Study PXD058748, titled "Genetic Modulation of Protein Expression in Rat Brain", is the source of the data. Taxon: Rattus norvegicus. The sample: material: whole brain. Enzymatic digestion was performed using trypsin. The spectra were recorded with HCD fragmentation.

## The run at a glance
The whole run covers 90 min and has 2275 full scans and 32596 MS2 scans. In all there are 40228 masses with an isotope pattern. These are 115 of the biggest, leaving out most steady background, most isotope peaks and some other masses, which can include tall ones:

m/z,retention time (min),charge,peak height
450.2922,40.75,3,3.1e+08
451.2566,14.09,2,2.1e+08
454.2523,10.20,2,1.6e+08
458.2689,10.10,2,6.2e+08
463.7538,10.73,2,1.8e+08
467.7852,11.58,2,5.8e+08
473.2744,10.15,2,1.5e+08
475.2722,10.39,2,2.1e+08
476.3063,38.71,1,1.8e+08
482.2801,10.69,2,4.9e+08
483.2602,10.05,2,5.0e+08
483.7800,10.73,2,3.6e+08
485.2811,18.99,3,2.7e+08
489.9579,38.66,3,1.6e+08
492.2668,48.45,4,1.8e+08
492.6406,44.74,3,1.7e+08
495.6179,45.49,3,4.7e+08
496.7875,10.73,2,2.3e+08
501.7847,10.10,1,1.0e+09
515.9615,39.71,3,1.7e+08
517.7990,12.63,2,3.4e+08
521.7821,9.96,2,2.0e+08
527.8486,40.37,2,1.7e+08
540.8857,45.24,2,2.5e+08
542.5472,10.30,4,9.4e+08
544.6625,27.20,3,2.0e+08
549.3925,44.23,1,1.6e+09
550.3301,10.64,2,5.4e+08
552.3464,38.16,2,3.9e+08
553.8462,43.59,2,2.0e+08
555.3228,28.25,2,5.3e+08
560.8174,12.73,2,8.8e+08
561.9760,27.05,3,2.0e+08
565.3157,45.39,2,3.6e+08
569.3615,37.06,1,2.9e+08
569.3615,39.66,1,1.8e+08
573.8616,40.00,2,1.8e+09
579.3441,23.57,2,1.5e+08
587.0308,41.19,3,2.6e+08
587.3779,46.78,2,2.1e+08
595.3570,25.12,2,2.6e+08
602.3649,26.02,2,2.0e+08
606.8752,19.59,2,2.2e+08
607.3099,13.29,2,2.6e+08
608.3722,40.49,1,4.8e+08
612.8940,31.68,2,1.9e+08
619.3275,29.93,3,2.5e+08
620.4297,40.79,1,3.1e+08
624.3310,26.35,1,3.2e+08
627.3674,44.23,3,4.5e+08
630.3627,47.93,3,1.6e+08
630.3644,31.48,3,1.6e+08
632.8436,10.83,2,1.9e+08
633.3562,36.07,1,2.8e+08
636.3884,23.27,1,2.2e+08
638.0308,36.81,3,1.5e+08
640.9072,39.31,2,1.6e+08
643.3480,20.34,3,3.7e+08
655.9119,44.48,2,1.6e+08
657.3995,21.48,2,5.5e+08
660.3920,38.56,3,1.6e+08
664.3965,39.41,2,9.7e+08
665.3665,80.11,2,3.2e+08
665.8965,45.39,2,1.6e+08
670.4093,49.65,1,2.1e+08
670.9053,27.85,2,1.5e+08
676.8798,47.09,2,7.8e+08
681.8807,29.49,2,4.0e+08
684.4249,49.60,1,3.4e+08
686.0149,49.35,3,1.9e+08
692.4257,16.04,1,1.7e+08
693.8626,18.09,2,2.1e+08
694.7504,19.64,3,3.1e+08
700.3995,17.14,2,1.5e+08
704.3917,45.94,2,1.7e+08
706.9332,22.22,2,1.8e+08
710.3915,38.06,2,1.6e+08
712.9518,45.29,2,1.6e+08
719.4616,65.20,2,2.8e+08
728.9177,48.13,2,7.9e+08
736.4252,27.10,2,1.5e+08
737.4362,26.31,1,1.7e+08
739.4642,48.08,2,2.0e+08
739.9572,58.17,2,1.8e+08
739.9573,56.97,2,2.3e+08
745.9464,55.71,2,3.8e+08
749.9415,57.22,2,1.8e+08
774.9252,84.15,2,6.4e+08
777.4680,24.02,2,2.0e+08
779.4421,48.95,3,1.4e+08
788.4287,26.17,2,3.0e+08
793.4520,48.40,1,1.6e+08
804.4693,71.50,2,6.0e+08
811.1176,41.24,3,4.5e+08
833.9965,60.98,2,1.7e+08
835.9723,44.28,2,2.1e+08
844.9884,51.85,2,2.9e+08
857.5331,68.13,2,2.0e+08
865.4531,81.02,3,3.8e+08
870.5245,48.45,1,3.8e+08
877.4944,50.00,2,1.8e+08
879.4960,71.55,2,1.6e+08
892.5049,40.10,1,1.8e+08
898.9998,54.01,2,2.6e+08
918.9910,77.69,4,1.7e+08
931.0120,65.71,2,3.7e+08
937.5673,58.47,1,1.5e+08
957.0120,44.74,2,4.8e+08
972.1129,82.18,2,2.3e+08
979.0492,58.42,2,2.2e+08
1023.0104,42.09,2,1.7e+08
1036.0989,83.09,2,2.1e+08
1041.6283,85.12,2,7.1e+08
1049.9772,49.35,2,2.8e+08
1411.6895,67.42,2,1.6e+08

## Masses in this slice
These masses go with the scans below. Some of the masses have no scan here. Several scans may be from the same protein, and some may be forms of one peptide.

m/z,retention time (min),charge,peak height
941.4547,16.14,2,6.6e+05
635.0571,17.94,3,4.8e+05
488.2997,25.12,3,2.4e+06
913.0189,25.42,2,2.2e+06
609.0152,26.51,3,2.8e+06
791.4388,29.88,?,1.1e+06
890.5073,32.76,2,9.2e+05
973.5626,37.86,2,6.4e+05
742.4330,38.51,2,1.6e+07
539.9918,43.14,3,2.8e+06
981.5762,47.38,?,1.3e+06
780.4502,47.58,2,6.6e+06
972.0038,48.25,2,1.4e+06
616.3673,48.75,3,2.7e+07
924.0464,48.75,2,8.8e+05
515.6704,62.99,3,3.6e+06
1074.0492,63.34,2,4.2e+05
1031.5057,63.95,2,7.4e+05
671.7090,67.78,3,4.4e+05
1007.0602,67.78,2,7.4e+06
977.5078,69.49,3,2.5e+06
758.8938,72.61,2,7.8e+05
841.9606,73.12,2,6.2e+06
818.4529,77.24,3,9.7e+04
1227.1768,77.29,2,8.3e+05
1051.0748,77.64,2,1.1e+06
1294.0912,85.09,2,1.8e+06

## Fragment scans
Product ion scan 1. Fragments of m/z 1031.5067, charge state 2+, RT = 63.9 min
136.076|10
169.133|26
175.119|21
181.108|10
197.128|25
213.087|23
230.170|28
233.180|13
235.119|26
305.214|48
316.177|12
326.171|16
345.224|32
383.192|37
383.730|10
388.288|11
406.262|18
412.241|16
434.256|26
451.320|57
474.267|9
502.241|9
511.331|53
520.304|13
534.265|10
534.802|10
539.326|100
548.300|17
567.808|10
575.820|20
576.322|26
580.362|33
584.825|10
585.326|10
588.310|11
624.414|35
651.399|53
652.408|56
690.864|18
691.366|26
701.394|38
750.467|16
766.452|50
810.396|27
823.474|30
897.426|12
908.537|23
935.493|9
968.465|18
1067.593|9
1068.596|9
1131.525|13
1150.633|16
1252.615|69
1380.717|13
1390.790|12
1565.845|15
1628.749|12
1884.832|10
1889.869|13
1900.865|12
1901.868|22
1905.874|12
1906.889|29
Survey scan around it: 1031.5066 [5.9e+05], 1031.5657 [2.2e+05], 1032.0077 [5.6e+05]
Peptide matches:
- (+304.21)-ENFDSAYTELNEIGR 0.99
Protein: Kalirin (Kalrn, P97924)
Identified fragments:
136.076	immonium Y
175.119	y1
305.214	whole tag
345.224	y3
406.262	a1
434.256	b1
474.267	y4
520.304	a2
548.300	b2
588.310	y5
701.394	y6
810.396	b4
897.426	b5
968.465	b6
1131.525	b7
1252.615	y11
1628.749	y14

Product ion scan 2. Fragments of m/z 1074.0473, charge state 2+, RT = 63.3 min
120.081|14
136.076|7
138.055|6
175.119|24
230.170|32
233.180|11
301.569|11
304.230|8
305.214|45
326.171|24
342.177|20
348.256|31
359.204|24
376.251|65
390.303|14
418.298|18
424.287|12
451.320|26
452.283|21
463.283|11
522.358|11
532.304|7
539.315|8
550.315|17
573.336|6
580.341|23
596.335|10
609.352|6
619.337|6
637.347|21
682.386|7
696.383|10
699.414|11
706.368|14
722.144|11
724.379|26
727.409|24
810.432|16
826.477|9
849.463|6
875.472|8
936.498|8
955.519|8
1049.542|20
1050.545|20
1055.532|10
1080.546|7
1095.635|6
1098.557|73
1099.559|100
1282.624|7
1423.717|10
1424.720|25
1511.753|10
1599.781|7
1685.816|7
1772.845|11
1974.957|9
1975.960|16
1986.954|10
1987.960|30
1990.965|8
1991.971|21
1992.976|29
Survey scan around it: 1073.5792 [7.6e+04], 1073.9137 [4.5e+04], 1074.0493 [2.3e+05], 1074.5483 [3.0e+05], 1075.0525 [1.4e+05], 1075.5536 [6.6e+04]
Peptide matches:
- (+304.21)-ASSSSPLDYSFQLTPSR 0.99
Protein: Serine/threonine-protein kinase PAK 5 (Pak5, D4A280)
Identified fragments:
120.081	immonium F
136.076	immonium Y
175.119	y1
305.214	whole tag
326.171	int PLD
342.177	y3-NH3
348.256	a1
359.204	y3
376.251	b1
463.283	b2
532.304	b3-H2O
550.315	b3
573.336	y5
609.352	a4
619.337	b4-H2O
637.347	b4
696.383	a5
706.368	b5-H2O
724.379	b5
1049.542	b8
1050.545	b8 isotope
1080.546	y9-H2O
1098.557	y9
1423.717	y12

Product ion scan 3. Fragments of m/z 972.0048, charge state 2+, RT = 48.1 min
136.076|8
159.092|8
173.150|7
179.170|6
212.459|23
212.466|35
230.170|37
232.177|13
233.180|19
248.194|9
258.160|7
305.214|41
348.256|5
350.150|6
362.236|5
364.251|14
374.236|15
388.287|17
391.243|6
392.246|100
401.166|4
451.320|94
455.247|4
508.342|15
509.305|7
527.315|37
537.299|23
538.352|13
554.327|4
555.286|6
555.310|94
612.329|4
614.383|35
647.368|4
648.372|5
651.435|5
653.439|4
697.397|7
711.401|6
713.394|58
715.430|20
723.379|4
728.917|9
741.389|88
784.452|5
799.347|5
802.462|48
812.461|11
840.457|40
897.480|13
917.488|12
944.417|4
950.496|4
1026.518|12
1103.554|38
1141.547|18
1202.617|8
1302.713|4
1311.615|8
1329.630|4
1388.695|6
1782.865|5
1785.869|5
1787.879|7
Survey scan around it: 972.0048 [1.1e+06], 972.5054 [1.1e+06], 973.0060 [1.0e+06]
Peptide matches:
- (+304.21)-SYWVGEDSTYK(+304.21) 0.99
Protein: Large ribosomal subunit protein eL15 (Rpl15, P61314)
Identified fragments:
136.076	immonium Y
159.092	immonium W
305.214	whole tag
350.150	int YW
364.251	a1
392.246	b1
401.166	int VGED
451.320	y1
527.315	a2
537.299	b2-H2O
555.310	b2
614.383	y2
713.394	a3
715.430	y3
723.379	b3-H2O
741.389	b3
784.452	y4-H2O
802.462	y4
812.461	a4
840.457	b4
897.480	b5
917.488	y5
1026.518	b6
1103.554	y7
1141.547	b7
1202.617	y8
1311.615	b9-H2O
1329.630	b9
1388.695	y9

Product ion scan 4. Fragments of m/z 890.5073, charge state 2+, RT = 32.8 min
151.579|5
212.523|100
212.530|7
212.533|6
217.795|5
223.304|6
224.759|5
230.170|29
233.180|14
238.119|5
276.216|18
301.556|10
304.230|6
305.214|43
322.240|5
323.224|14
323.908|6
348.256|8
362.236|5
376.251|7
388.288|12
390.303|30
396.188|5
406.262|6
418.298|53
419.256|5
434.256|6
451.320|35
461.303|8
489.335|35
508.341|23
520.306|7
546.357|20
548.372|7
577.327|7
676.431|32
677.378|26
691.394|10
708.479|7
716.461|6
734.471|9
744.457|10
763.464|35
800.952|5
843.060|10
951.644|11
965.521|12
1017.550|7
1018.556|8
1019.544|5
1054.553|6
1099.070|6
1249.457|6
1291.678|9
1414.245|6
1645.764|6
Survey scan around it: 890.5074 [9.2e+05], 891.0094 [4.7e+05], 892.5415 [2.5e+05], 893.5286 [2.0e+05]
Peptide matches:
- (+304.21)-LAGPTASDSPAGK(+304.21) 0.99
Protein: Zinc finger protein 346 (Zfp346, A0A0G2K7Z1)
Identified fragments:
305.214	whole tag
390.303	a1
418.298	b1
451.320	y1
489.335	b2
508.341	y2
546.357	b3
676.431	y4
716.461	a5
744.457	b5
763.464	y5
965.521	y7
1017.550	b8
1018.556	y8-H2O
1291.678	y11

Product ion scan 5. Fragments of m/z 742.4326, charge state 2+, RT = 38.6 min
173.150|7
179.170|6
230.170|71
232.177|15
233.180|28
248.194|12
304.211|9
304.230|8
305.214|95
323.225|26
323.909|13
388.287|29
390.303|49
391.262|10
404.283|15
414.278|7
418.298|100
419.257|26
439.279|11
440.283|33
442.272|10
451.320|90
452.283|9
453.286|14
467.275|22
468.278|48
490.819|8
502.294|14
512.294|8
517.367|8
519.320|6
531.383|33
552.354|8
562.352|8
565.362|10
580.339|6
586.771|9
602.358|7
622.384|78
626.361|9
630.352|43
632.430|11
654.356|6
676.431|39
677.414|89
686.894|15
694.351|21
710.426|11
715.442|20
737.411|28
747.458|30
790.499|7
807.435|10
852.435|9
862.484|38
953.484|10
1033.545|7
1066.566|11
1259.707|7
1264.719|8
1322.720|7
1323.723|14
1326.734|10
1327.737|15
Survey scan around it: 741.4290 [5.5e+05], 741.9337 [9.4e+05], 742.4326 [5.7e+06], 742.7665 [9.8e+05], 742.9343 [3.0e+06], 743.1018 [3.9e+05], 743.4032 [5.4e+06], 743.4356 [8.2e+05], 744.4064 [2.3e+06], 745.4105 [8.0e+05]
Peptide matches:
- (+304.21)-LLTDDGNK(+304.21) 0.99
Protein: 26S proteasome non-ATPase regulatory subunit 2 (Psmd2, Q4FZT9)
Identified fragments:
305.214	whole tag
390.303	a1
418.298	b1
451.320	y1
531.383	b2
565.362	y2
622.384	y3
632.430	b3
737.411	y4
747.458	b4
852.435	y5
862.484	b5
953.484	y6
1033.545	b7
1066.566	y7

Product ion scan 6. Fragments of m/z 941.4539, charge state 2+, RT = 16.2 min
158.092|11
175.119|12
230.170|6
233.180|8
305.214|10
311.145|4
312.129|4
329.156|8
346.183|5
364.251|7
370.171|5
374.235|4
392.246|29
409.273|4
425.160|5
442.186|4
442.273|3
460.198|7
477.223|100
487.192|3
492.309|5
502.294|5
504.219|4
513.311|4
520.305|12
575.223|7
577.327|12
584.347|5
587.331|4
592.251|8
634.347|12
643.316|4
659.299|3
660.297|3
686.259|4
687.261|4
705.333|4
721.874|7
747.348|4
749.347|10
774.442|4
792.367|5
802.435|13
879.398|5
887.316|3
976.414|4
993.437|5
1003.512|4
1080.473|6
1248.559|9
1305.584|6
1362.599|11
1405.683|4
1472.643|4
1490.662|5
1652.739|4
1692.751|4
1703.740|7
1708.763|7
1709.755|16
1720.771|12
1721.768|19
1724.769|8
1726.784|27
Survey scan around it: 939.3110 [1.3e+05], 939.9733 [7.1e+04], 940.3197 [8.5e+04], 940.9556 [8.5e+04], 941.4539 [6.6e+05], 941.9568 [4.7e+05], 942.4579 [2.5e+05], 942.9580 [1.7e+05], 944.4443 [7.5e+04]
Peptide matches:
- (+304.21)-SQGGPASNSSLDMNGR 0.99
Protein: calcium/calmodulin-dependent protein kinase (Camkk2, F1LPT4)
Identified fragments:
158.092	y1-NH3
175.119	y1
305.214	whole tag
329.156	y3-NH3
346.183	y3
364.251	a1
370.171	int PASN
392.246	b1
460.198	y4-NH3
477.223	y4
492.309	a2
502.294	b2-H2O
520.305	b2
575.223	y5-NH3
577.327	b3
592.251	y5
634.347	b4
705.333	y6
774.442	a6
792.367	y7
802.435	b6
879.398	y8
976.414	y9-NH3
993.437	y9
1003.512	b8
1080.473	y10
1248.559	y12
1305.584	y13
1362.599	y14
1405.683	b12
1472.643	y15-H2O
1490.662	y15

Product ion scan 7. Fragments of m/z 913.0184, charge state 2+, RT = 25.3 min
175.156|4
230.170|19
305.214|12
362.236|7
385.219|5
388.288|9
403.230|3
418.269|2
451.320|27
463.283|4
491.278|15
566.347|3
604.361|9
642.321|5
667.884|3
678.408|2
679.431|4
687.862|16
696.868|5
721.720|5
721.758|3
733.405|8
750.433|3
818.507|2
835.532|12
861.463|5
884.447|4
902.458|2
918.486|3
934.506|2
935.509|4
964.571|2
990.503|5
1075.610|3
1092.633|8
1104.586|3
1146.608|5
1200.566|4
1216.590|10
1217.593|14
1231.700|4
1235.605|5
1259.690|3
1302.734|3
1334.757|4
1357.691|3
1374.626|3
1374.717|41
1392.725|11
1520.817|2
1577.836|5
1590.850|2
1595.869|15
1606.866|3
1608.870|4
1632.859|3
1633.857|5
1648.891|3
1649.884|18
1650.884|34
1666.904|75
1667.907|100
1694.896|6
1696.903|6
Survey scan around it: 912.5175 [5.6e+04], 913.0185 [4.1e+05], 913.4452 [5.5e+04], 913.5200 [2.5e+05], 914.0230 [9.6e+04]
Peptide matches:
- (+304.21)-GEIEQERIDK(+304.21) 0.60
- (+304.21)-GEIEQERLDK(+304.21) 0.40
Protein: Plasma membrane calcium-transporting ATPase 2 (Atp2b2, P11506) (or a close relative)
Identified fragments under the best match:
305.214	whole tag
362.236	b1
385.219	int RID
451.320	y1
463.283	a2
491.278	b2
566.347	y2
604.361	b3
667.884	y8(2+)
679.431	y3
687.862	b9(2+)
733.405	b4
818.507	y4-NH3
835.532	y4
861.463	b5
964.571	y5
990.503	b6
1075.610	y6-NH3
1092.633	y6
1146.608	b7
1231.700	a8
1259.690	b8
1334.757	y8
1357.691	b9-NH3
1374.717	b9

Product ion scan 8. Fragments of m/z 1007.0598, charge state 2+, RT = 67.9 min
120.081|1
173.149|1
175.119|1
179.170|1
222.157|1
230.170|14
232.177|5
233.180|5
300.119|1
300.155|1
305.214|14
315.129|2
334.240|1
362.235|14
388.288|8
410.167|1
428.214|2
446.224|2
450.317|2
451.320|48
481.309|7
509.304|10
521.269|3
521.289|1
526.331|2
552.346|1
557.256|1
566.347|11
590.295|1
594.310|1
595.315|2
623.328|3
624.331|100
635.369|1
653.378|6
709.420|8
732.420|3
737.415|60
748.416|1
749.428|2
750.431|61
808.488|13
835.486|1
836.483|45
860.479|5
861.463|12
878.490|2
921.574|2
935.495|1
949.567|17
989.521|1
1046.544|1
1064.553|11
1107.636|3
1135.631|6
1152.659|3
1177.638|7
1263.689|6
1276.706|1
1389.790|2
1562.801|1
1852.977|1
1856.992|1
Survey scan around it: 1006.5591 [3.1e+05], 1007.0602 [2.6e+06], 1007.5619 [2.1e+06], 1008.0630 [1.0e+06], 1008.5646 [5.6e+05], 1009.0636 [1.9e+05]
Peptide matches:
- (+304.21)-GFDLVLGEQPSDK(+304.21) 0.99
Protein: RCG46046 (Astn1, A6ID38)
Identified fragments:
120.081	immonium F
300.119	int PSD
300.155	int LGE
305.214	whole tag
315.129	int GEQ
334.240	a1
362.235	b1
428.214	int LGEQ
451.320	y1
481.309	a2
509.304	b2
566.347	y2
624.331	b3
635.369	y3-H2O
653.378	y3
709.420	a4
732.420	y4-H2O
737.415	b4
750.431	y4
808.488	a5
836.483	b5
860.479	y5-H2O
861.463	y5-NH3
878.490	y5
921.574	a6
949.567	b6
989.521	y6-H2O
1046.544	y7-H2O
1064.553	y7
1107.636	a8
1135.631	b8
1177.638	y8
1263.689	b9
1276.706	y9
1389.790	y10
1562.801	b12

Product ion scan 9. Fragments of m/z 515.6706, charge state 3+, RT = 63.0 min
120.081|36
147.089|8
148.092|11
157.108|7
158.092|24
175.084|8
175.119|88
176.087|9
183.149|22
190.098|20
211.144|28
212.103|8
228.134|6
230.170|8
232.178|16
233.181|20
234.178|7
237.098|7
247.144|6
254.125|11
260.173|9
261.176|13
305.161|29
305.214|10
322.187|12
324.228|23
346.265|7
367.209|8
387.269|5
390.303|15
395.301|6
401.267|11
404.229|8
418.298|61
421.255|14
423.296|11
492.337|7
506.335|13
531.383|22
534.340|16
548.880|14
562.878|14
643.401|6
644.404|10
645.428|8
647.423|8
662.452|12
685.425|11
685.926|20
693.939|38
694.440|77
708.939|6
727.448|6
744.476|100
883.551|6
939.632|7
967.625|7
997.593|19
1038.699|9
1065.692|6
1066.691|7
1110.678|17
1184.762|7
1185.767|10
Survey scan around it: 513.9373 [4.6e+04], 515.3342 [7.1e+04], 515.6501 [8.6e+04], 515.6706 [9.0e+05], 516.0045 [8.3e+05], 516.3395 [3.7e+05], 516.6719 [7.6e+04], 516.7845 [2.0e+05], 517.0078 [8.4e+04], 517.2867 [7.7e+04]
Peptide matches:
- (+304.21)-LINRPIIVFR 0.99
Protein: Fascin (Fscn1, P85845)
Identified fragments:
120.081	immonium F
157.108	y1-H2O
158.092	y1-NH3
175.119	y1
183.149	int PI-CO
211.144	int PI
228.134	int IN
247.144	int VF
305.161	y2-NH3
305.214	whole tag
322.187	y2
324.228	int PII
390.303	a1
401.267	b4(2+)
404.229	y3-NH3
418.298	b1
421.255	y3
423.296	int PIIV
506.335	b6(2+)
531.383	b2
534.340	y4
562.878	b7(2+)
645.428	b3
647.423	y5
727.448	y6-NH3
744.476	y6
883.551	y7-NH3
997.593	y8-NH3
1110.678	y9-NH3

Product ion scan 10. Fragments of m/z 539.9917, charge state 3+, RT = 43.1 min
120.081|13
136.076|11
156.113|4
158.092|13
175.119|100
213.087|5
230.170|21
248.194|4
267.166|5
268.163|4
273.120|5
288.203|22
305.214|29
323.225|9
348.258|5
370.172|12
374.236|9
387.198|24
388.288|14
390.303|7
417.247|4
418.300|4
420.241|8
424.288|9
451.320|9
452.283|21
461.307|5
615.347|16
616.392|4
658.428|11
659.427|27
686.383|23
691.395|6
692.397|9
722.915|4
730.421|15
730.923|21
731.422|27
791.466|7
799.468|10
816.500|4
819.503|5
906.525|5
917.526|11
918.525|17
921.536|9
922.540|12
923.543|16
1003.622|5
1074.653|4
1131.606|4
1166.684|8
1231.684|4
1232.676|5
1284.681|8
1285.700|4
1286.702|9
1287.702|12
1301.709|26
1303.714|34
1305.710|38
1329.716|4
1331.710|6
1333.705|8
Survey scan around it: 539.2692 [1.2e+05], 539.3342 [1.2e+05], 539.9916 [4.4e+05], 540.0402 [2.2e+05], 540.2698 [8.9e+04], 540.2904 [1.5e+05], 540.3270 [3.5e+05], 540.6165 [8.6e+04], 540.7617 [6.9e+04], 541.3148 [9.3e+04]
Peptide matches:
- (+304.21)-FYALK(+304.21)PDR 0.99
Protein: NmrA-like family domain-containing protein 1 (Nmral1, A0A8I6G633)
Identified fragments:
120.081	immonium F
136.076	immonium Y
158.092	y1-NH3
175.119	y1
273.120	y2-NH3
305.214	whole tag
370.172	y3-NH3
387.198	y3
424.288	a1
452.283	b1
615.347	b2
616.392	b5(2+)
686.383	b3
799.468	b4
819.503	y4
1003.622	y6
1166.684	y7

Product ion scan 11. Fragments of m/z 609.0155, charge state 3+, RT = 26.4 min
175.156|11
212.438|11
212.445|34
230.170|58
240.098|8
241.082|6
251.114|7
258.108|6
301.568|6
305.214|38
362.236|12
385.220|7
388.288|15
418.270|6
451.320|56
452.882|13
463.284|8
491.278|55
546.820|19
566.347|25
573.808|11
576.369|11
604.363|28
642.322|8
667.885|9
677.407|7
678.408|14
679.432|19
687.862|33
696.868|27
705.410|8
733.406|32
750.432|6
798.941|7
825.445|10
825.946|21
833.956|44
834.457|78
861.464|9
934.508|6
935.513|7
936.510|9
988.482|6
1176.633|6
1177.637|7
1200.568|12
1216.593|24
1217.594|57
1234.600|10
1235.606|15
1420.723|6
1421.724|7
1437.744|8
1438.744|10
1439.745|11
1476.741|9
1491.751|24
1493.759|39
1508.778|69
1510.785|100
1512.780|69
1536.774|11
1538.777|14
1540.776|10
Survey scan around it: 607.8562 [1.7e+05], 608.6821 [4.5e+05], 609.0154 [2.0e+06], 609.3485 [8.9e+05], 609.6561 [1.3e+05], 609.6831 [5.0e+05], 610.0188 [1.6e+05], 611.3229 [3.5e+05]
Peptide matches:
- (+304.21)-GEIEQERIDK(+304.21) 0.60
- (+304.21)-GEIEQERLDK(+304.21) 0.40
Protein: Plasma membrane calcium-transporting ATPase 2 (Atp2b2, P11506) (or a close relative)
Identified fragments under the best match:
305.214	whole tag
362.236	b1
385.220	int RID
418.270	y4(2+)
451.320	y1
463.284	a2
491.278	b2
546.820	y6(2+)
566.347	y2
573.808	b7(2+)
576.369	a3
604.363	b3
667.885	y8(2+)
679.432	y3
687.862	b9(2+)
705.410	a4
733.406	b4
861.464	b5

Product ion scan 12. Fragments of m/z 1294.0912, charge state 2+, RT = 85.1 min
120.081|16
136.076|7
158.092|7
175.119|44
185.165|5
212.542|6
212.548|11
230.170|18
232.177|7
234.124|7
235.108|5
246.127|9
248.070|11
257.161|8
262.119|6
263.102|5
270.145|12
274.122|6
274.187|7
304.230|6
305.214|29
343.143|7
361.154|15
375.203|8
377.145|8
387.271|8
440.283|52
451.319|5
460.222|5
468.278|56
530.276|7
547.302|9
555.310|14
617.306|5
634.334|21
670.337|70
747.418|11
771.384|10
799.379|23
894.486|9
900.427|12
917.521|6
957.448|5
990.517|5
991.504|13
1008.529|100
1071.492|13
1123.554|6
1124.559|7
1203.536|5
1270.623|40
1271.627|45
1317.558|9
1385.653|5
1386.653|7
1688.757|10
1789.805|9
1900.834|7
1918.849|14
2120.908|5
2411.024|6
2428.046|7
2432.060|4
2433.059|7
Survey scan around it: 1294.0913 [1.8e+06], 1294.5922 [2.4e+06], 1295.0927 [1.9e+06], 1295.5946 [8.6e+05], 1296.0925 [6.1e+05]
Peptide matches:
- (+304.21)-YSDETGNMDFDNFISC(+57.02)LVR 0.99
Protein: Calpain small subunit 1 (Capns1, Q64537)
Identified fragments:
120.081	immonium F
136.076	immonium Y
158.092	y1-NH3
175.119	y1
234.124	int NF-CO
235.108	int DF-CO
246.127	int C(+57.02)L-CO
248.070	int SC(+57.02)
257.161	y2-NH3
262.119	int NF
263.102	int DF
274.122	int C(+57.02)L
274.187	y2
305.214	whole tag
343.143	int ISC(+57.02)-H2O
361.154	int ISC(+57.02)
375.203	int NFI
377.145	int FDN
387.271	y3
440.283	a1
460.222	int SC(+57.02)LV
468.278	b1
530.276	y4-NH3
547.302	y4
555.310	b2
617.306	y5-NH3
634.334	y5
670.337	b3
747.418	y6
771.384	a4
799.379	b4
894.486	y7
900.427	b5
957.448	b6
990.517	y8-H2O
991.504	y8-NH3
1008.529	y8
1071.492	b7
1123.554	y9
1124.559	y9 isotope
1270.623	y10
1271.627	y10 isotope
1317.558	b9
1385.653	y11
1386.653	y11 isotope
1900.834	y16-NH3

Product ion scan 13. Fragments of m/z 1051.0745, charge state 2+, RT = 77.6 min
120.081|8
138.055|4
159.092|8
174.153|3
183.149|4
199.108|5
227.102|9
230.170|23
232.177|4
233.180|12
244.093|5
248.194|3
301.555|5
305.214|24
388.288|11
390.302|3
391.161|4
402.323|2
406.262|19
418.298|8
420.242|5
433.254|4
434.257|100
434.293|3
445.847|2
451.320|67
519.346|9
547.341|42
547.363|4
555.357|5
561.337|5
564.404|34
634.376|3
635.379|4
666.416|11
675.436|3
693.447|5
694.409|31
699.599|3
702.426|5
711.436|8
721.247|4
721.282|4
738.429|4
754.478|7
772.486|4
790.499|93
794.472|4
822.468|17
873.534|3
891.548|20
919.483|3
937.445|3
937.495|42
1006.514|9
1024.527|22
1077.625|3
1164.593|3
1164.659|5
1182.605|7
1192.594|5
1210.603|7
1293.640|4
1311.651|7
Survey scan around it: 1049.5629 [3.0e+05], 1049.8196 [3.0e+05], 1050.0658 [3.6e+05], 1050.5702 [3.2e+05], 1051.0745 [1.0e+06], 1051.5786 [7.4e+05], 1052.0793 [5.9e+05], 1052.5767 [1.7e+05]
Peptide matches:
- (+304.21)-ELFQDSWTPELK(+304.21) 0.99
Protein: LisH domain-containing protein ARMC9 (Armc9, A1A5P5)
Identified fragments:
120.081	immonium F
159.092	immonium W
199.108	int TP
227.102	int PE
244.093	int QD
305.214	whole tag
391.161	int FQD
406.262	a1
434.257	b1
434.293	y1-NH3
451.320	y1
519.346	a2
547.341	b2
564.404	y2
666.416	a3
675.436	y3-H2O
693.447	y3
694.409	b3
772.486	y4-H2O
790.499	y4
794.472	a4
822.468	b4
873.534	y5-H2O
891.548	y5
919.483	b5-H2O
937.495	b5
1006.514	b6-H2O
1024.527	b6
1077.625	y6
1164.659	y7
1182.605	a7
1192.594	b7-H2O
1210.603	b7
1293.640	b8-H2O
1311.651	b8

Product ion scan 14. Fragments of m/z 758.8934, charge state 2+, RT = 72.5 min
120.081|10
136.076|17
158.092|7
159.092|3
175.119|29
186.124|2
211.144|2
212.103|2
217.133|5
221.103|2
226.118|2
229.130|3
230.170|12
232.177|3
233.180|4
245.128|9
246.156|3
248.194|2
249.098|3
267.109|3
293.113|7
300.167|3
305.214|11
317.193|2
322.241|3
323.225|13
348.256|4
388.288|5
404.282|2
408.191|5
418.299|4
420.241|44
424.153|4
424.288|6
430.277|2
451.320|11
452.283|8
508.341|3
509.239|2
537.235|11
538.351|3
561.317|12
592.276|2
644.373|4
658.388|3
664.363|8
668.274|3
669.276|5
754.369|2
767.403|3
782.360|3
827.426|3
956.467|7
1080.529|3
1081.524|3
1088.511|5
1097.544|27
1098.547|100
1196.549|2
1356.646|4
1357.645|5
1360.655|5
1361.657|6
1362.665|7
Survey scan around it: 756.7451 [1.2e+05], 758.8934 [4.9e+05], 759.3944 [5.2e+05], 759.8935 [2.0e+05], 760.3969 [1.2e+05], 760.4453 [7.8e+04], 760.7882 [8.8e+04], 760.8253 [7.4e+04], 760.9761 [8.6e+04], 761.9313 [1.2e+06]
Peptide matches:
- (+304.21)-DPFYEMLAAR 0.99
Protein: Cytohesin-1 (Cyth1, P97694) (or a close relative)
Identified fragments:
120.081	immonium F
136.076	immonium Y
158.092	y1-NH3
175.119	y1
229.130	y2-NH3
246.156	y2
300.167	y3-NH3
305.214	whole tag
317.193	y3
408.191	int PFY
420.241	b1
424.153	int YEM
430.277	y4
537.235	int PFYE
561.317	y5
664.363	b3
668.274	int PFYEM
827.426	b4
956.467	b5
1097.544	y9

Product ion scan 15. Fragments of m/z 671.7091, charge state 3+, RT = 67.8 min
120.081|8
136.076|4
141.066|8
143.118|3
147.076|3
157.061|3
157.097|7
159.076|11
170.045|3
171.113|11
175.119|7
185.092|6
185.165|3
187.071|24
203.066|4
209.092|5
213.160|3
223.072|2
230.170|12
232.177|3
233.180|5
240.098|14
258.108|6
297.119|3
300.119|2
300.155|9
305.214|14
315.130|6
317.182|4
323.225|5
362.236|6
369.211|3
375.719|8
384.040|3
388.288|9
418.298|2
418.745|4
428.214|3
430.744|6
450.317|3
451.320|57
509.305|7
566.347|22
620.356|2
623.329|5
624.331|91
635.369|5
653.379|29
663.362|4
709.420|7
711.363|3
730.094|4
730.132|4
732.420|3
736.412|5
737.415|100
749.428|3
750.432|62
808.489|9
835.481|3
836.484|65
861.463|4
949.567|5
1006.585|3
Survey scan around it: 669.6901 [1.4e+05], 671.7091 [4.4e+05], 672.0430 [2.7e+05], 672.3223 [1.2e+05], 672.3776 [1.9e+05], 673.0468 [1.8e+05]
Same neutral mass as scan 8, in a different charge state and at about the same time. Recurring here: scan 8's b3, b4, b5, b6, y1, y2, y3 and y4.
Peptide matches:
- (+304.21)-GFDLVLGEQPSDK(+304.21) 0.99
Protein: RCG46046 (Astn1, A6ID38)
Identified fragments:
120.081	immonium F
143.118	int LG-CO
157.097	int PS-CO
159.076	int GE-CO
171.113	int LG
185.092	int PS
185.165	int LV-CO
187.071	int GE
203.066	int SD
213.160	int LV
240.098	int EQ-H2O
258.108	int EQ
297.119	int GEQ-H2O
300.119	int PSD
300.155	int LGE
305.214	whole tag
315.130	int GEQ
362.236	b1
375.719	y4(2+)
428.214	int LGEQ
430.744	y5-H2O(2+)
451.320	y1
509.305	b2
566.347	y2
624.331	b3
635.369	y3-H2O
653.379	y3
709.420	a4
732.420	y4-H2O
737.415	b4
750.432	y4
808.489	a5
836.484	b5
861.463	y5-NH3
949.567	b6
1006.585	b7

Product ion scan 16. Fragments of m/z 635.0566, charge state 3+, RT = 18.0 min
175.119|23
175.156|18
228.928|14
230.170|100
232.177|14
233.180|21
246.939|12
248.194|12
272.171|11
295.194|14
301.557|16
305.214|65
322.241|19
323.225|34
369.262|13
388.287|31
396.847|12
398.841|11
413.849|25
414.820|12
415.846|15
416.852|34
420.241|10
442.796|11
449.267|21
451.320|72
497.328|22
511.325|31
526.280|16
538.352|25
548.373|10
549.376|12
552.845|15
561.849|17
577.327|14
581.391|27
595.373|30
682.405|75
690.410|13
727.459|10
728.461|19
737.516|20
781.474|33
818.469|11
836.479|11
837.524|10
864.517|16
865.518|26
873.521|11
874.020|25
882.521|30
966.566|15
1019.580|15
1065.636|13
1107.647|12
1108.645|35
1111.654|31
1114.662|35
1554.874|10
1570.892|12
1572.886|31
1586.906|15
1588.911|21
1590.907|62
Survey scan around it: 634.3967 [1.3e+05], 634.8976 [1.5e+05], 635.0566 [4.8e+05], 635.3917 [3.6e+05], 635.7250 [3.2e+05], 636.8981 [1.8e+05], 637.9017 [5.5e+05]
Peptide matches:
- (+304.21)-K(+304.21)FHTVSGSK(+304.21) 0.99
Protein: Heterogeneous nuclear ribonucleoprotein A/B (Hnrnpab, A6HE59)
Identified fragments:
305.214	whole tag
369.262	b1(2+)
442.796	b2(2+)
451.320	y1
511.325	b3(2+)
538.352	y2
552.845	b4-H2O(2+)
561.849	b4(2+)
595.373	y3
682.405	y4
737.516	b1
781.474	y5
864.517	y6-H2O
882.521	y6
1019.580	y7

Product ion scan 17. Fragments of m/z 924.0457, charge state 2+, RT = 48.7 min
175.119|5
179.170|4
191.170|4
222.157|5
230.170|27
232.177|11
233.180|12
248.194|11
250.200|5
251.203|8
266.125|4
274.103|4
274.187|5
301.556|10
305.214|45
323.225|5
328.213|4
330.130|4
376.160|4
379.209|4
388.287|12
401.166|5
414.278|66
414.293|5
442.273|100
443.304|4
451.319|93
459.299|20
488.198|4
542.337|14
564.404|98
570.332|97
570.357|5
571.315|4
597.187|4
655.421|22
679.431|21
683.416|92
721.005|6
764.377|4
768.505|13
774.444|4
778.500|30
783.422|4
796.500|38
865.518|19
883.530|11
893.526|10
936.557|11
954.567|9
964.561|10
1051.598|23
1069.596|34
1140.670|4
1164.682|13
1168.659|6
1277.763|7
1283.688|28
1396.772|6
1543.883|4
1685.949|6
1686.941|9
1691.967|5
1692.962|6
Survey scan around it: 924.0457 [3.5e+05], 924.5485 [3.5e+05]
Peptide matches:
- (+304.21)-HQLEDVTGVLK(+304.21) 0.85
- anything else 0.15
Protein: ArfGAP with RhoGAP domain, ankyrin repeat and PH domain 2 (Arap2, A0ABK0LIB6)
Identified fragments:
305.214	whole tag
414.278	a1
442.273	b1
451.319	y1
542.337	a2
564.404	y2
570.332	b2
655.421	a3
683.416	b3
1164.682	y8
1277.763	y9
1283.688	b9
1396.772	b10

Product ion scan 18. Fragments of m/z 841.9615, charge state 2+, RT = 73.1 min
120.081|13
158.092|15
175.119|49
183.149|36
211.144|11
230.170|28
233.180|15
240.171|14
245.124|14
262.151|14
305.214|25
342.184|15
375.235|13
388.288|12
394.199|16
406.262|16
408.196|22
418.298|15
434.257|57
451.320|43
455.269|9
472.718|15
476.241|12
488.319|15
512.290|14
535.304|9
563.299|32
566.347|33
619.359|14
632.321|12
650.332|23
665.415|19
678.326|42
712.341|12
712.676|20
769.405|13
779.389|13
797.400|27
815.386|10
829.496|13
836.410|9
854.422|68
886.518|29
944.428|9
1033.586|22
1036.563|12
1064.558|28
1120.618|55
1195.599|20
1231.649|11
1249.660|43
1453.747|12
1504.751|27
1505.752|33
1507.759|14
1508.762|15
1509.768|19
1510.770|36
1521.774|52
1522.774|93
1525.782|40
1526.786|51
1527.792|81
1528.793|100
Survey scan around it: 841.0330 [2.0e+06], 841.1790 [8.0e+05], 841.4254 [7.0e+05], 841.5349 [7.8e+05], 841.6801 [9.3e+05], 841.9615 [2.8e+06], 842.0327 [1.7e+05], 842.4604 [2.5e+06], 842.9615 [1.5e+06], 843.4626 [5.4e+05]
Peptide matches:
- (+304.21)-EESFGPIMIISR 0.99
Protein: Cytosolic 10-formyltetrahydrofolate dehydrogenase (Aldh1l1, P28037)
Identified fragments:
120.081	immonium F
158.092	y1-NH3
175.119	y1
245.124	y2-NH3
262.151	y2
305.214	whole tag
342.184	int PIM
375.235	y3
406.262	a1
434.257	b1
455.269	int PIMI
488.319	y4
535.304	a2
563.299	b2
619.359	y5
632.321	b3-H2O
650.332	b3
769.405	a4
779.389	b4-H2O
797.400	b4
829.496	y7
836.410	b5-H2O
854.422	b5
886.518	y8
1033.586	y9
1036.563	a7
1064.558	b7
1120.618	y10
1195.599	b8
1231.649	y11-H2O
1249.660	y11

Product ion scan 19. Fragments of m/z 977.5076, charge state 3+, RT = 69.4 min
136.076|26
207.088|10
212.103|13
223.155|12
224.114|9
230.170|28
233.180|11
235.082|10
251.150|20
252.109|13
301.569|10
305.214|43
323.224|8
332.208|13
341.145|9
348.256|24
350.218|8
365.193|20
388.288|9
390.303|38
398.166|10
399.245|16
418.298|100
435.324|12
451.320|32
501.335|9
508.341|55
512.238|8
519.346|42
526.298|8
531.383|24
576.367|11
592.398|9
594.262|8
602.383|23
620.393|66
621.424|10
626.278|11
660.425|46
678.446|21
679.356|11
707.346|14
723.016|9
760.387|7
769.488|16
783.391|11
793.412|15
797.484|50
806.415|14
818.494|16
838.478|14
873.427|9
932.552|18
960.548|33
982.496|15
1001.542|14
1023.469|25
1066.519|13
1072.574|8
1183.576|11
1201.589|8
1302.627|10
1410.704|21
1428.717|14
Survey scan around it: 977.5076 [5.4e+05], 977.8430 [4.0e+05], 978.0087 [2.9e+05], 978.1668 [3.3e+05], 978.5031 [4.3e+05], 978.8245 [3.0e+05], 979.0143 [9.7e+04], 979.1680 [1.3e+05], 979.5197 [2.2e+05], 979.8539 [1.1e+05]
Peptide matches:
- (+304.21)-IIEHYPNEGLDC(+57.02)LAYC(+57.02)GIGK(+304.21) 0.99
Protein: E3 ubiquitin-protein ligase TTC3 (Ttc3, D3ZSP7)
Identified fragments:
136.076	immonium Y
212.103	int PN
305.214	whole tag
341.145	int PNE
390.303	a1
398.166	int PNEG
399.245	b4(2+)
418.298	b1
451.320	y1
508.341	y2
531.383	b2
621.424	y3
626.278	int PNEGLD
660.425	b3
678.446	y4
679.356	b9(2+)
769.488	a4
793.412	b11(2+)
797.484	b4
838.478	y5
873.427	b12(2+)
932.552	a5
960.548	b5
1001.542	y6
1072.574	y7

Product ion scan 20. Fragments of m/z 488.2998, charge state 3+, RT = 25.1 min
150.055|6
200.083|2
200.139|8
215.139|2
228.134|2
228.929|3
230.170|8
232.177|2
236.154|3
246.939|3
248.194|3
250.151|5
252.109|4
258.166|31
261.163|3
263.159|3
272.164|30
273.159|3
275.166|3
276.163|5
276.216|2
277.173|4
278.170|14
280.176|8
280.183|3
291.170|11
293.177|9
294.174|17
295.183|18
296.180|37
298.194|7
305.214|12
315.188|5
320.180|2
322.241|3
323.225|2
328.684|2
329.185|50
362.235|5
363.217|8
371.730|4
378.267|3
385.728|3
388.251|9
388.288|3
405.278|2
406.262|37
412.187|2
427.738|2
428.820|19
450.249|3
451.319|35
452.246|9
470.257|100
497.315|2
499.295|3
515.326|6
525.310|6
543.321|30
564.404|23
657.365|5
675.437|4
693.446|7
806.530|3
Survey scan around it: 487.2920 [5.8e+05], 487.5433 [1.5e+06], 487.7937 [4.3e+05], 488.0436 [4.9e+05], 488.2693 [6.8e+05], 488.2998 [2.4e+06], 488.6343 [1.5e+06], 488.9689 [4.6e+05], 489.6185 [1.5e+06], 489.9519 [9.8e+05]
Peptide matches:
- (+304.21)-THNLELK(+304.21) 0.99
Protein: Adhesion G protein-coupled receptor L2 (Adgrl2, O88923)
Identified fragments:
263.159	b2-H2O(2+)
272.164	b2(2+)
305.214	whole tag
320.180	b3-H2O(2+)
329.185	b3(2+)
378.267	a1
385.728	b4(2+)
406.262	b1
450.249	b5(2+)
451.319	y1
515.326	a2
525.310	b2-H2O
543.321	b2
564.404	y2
657.365	b3
675.437	y3-H2O
693.446	y3
806.530	y4

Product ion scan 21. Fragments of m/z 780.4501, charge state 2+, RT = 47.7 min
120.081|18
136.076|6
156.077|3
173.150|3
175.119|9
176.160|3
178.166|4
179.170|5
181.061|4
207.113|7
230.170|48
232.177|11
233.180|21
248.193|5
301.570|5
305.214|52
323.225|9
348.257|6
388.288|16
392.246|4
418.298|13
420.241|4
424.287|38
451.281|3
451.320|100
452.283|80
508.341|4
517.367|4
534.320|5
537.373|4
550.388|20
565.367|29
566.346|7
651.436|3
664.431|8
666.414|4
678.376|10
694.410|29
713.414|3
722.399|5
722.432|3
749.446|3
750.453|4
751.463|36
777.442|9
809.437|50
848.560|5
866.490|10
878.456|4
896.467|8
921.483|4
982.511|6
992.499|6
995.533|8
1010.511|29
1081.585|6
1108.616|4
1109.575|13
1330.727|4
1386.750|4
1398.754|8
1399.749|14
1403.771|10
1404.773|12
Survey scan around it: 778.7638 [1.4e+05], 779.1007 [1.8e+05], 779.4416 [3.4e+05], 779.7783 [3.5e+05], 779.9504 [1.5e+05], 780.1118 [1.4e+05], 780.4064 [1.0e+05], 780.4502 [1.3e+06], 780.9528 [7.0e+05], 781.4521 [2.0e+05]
Peptide matches:
- (+304.21)-FLEDSNVK(+304.21) 0.99
Protein: Calmin (Clmn, A0A8I5ZQ75)
Identified fragments:
120.081	immonium F
305.214	whole tag
424.287	a1
451.320	y1
452.283	b1
537.373	a2
550.388	y2
565.367	b2
664.431	y3
666.414	a3
694.410	b3
751.463	y4
809.437	b4
866.490	y5
878.456	b5-H2O
896.467	b5
982.511	a6
992.499	b6-H2O
995.533	y6
1010.511	b6
1081.585	a7
1108.616	y7
1109.575	b7

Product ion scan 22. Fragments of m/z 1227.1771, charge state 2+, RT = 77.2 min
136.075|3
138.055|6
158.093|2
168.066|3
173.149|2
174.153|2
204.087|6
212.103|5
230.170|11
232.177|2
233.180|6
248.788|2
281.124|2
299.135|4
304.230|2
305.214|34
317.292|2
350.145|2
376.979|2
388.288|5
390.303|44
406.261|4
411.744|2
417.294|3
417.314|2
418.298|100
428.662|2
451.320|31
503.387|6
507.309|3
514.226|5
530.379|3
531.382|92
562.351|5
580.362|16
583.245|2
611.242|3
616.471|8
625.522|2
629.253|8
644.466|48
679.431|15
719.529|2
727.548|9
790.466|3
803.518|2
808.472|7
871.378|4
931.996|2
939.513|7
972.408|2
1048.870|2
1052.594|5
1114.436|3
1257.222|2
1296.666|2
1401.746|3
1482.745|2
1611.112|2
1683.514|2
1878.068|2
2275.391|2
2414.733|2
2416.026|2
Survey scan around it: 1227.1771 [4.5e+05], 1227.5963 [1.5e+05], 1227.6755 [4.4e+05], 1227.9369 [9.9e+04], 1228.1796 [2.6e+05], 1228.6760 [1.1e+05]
Peptide matches:
- (+304.21)-ILLPNSSQDELMEVEK(+304.21) 0.99
Protein: Serine/arginine repetitive matrix 2 (Srrm2, A0A8I6A2Y2)
Identified fragments:
212.103	int PN
281.124	int PNS-H2O
299.135	int PNS
305.214	whole tag
390.303	a1
418.298	b1
451.320	y1
503.387	a2
514.226	int PNSSQ
531.382	b2
562.351	y2-H2O
580.362	y2
616.471	a3
629.253	int PNSSQD
644.466	b3
679.431	y3
790.466	y4-H2O
808.472	y4
939.513	y5
1052.594	y6
1296.666	y8
1401.746	b10

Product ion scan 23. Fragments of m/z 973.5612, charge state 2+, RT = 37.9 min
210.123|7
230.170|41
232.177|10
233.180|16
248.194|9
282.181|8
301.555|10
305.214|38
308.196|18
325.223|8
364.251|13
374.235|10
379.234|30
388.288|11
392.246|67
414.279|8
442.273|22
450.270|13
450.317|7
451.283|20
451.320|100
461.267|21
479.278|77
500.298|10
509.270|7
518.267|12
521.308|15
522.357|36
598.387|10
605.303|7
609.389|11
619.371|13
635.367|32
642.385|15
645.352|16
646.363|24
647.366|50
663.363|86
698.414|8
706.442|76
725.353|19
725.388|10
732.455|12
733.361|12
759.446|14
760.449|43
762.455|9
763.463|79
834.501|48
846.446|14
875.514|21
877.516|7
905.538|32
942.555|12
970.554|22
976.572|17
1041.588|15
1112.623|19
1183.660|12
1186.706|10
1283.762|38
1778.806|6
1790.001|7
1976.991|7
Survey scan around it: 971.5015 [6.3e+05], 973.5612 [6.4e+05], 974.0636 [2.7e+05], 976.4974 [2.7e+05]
Peptide matches:
- (+304.21)-SSPSPPLAAAGPSAK(+304.21) 0.99
Protein: E3 ubiquitin-protein ligase TTC3 (Ttc3, D3ZSP7)
Identified fragments:
282.181	int PLA
305.214	whole tag
308.196	int PPL
364.251	a1
379.234	int PPLA
392.246	b1
450.270	int PPLAA
451.283	a2
451.320	y1
461.267	b2-H2O
479.278	b2
521.308	int PPLAAA
522.357	y2
609.389	y3
635.367	a4
642.385	y11(2+)
645.352	b4-H2O
663.363	b4
706.442	y4
763.463	y5
834.501	y6
905.538	y7
942.555	a7
970.554	b7
976.572	y8
1041.588	b8
1112.623	b9
1183.660	b10
1186.706	y10
1283.762	y11

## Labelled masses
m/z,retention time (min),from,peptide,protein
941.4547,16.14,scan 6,(+304.21)-SQGGPASNSSLDMNGR,Camkk2
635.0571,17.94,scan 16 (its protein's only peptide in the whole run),(+304.21)-K(+304.21)FHTVSGSK(+304.21),Hnrnpab (rests on one peptide)
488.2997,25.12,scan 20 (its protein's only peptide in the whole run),(+304.21)-THNLELK(+304.21),Adgrl2 (rests on one peptide)
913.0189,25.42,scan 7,(+304.21)-GEIEQERIDK(+304.21) (I or L uncertain),Atp2b2 (or a close relative)
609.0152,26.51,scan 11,(+304.21)-GEIEQERIDK(+304.21) (I or L uncertain),Atp2b2 (or a close relative)
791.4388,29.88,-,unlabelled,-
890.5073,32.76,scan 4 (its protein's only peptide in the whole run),(+304.21)-LAGPTASDSPAGK(+304.21),Zfp346 (rests on one peptide)
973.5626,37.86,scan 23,(+304.21)-SSPSPPLAAAGPSAK(+304.21),Ttc3
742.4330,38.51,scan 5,(+304.21)-LLTDDGNK(+304.21),Psmd2
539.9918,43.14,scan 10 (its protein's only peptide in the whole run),(+304.21)-FYALK(+304.21)PDR,Nmral1 (rests on one peptide)
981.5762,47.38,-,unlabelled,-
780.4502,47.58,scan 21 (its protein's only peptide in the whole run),(+304.21)-FLEDSNVK(+304.21),Clmn (rests on one peptide)
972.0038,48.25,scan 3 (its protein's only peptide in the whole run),(+304.21)-SYWVGEDSTYK(+304.21),Rpl15 (rests on one peptide)
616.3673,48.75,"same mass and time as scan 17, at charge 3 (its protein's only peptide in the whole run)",(+304.21)-HQLEDVTGVLK(+304.21),Arap2 (rests on one peptide)
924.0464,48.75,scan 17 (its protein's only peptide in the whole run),(+304.21)-HQLEDVTGVLK(+304.21),Arap2 (rests on one peptide)
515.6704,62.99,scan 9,(+304.21)-LINRPIIVFR,Fscn1
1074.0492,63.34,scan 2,(+304.21)-ASSSSPLDYSFQLTPSR,Pak5
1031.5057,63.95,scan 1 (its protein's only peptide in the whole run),(+304.21)-ENFDSAYTELNEIGR,Kalrn (rests on one peptide)
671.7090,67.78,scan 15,(+304.21)-GFDLVLGEQPSDK(+304.21),Astn1
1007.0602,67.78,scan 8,(+304.21)-GFDLVLGEQPSDK(+304.21),Astn1
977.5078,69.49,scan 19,(+304.21)-IIEHYPNEGLDC(+57.02)LAYC(+57.02)GIGK(+304.21),Ttc3
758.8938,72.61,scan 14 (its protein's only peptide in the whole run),(+304.21)-DPFYEMLAAR,Cyth1 (or a close relative) (rests on one peptide)
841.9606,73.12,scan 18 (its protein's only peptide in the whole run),(+304.21)-EESFGPIMIISR,Aldh1l1 (rests on one peptide)
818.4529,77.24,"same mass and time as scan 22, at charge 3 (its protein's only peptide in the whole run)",(+304.21)-ILLPNSSQDELMEVEK(+304.21),Srrm2 (rests on one peptide)
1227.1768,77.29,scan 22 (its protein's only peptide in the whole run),(+304.21)-ILLPNSSQDELMEVEK(+304.21),Srrm2 (rests on one peptide)
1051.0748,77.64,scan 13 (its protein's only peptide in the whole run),(+304.21)-ELFQDSWTPELK(+304.21),Armc9 (rests on one peptide)
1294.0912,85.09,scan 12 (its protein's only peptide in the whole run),(+304.21)-YSDETGNMDFDNFISC(+57.02)LVR,Capns1 (rests on one peptide)

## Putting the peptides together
- Scans 19 and 23: 2 peptides of E3 ubiquitin-protein ligase TTC3 (Ttc3, D3ZSP7). These scans cover residues 585-604 and 1921-1935 of its 2000 residues.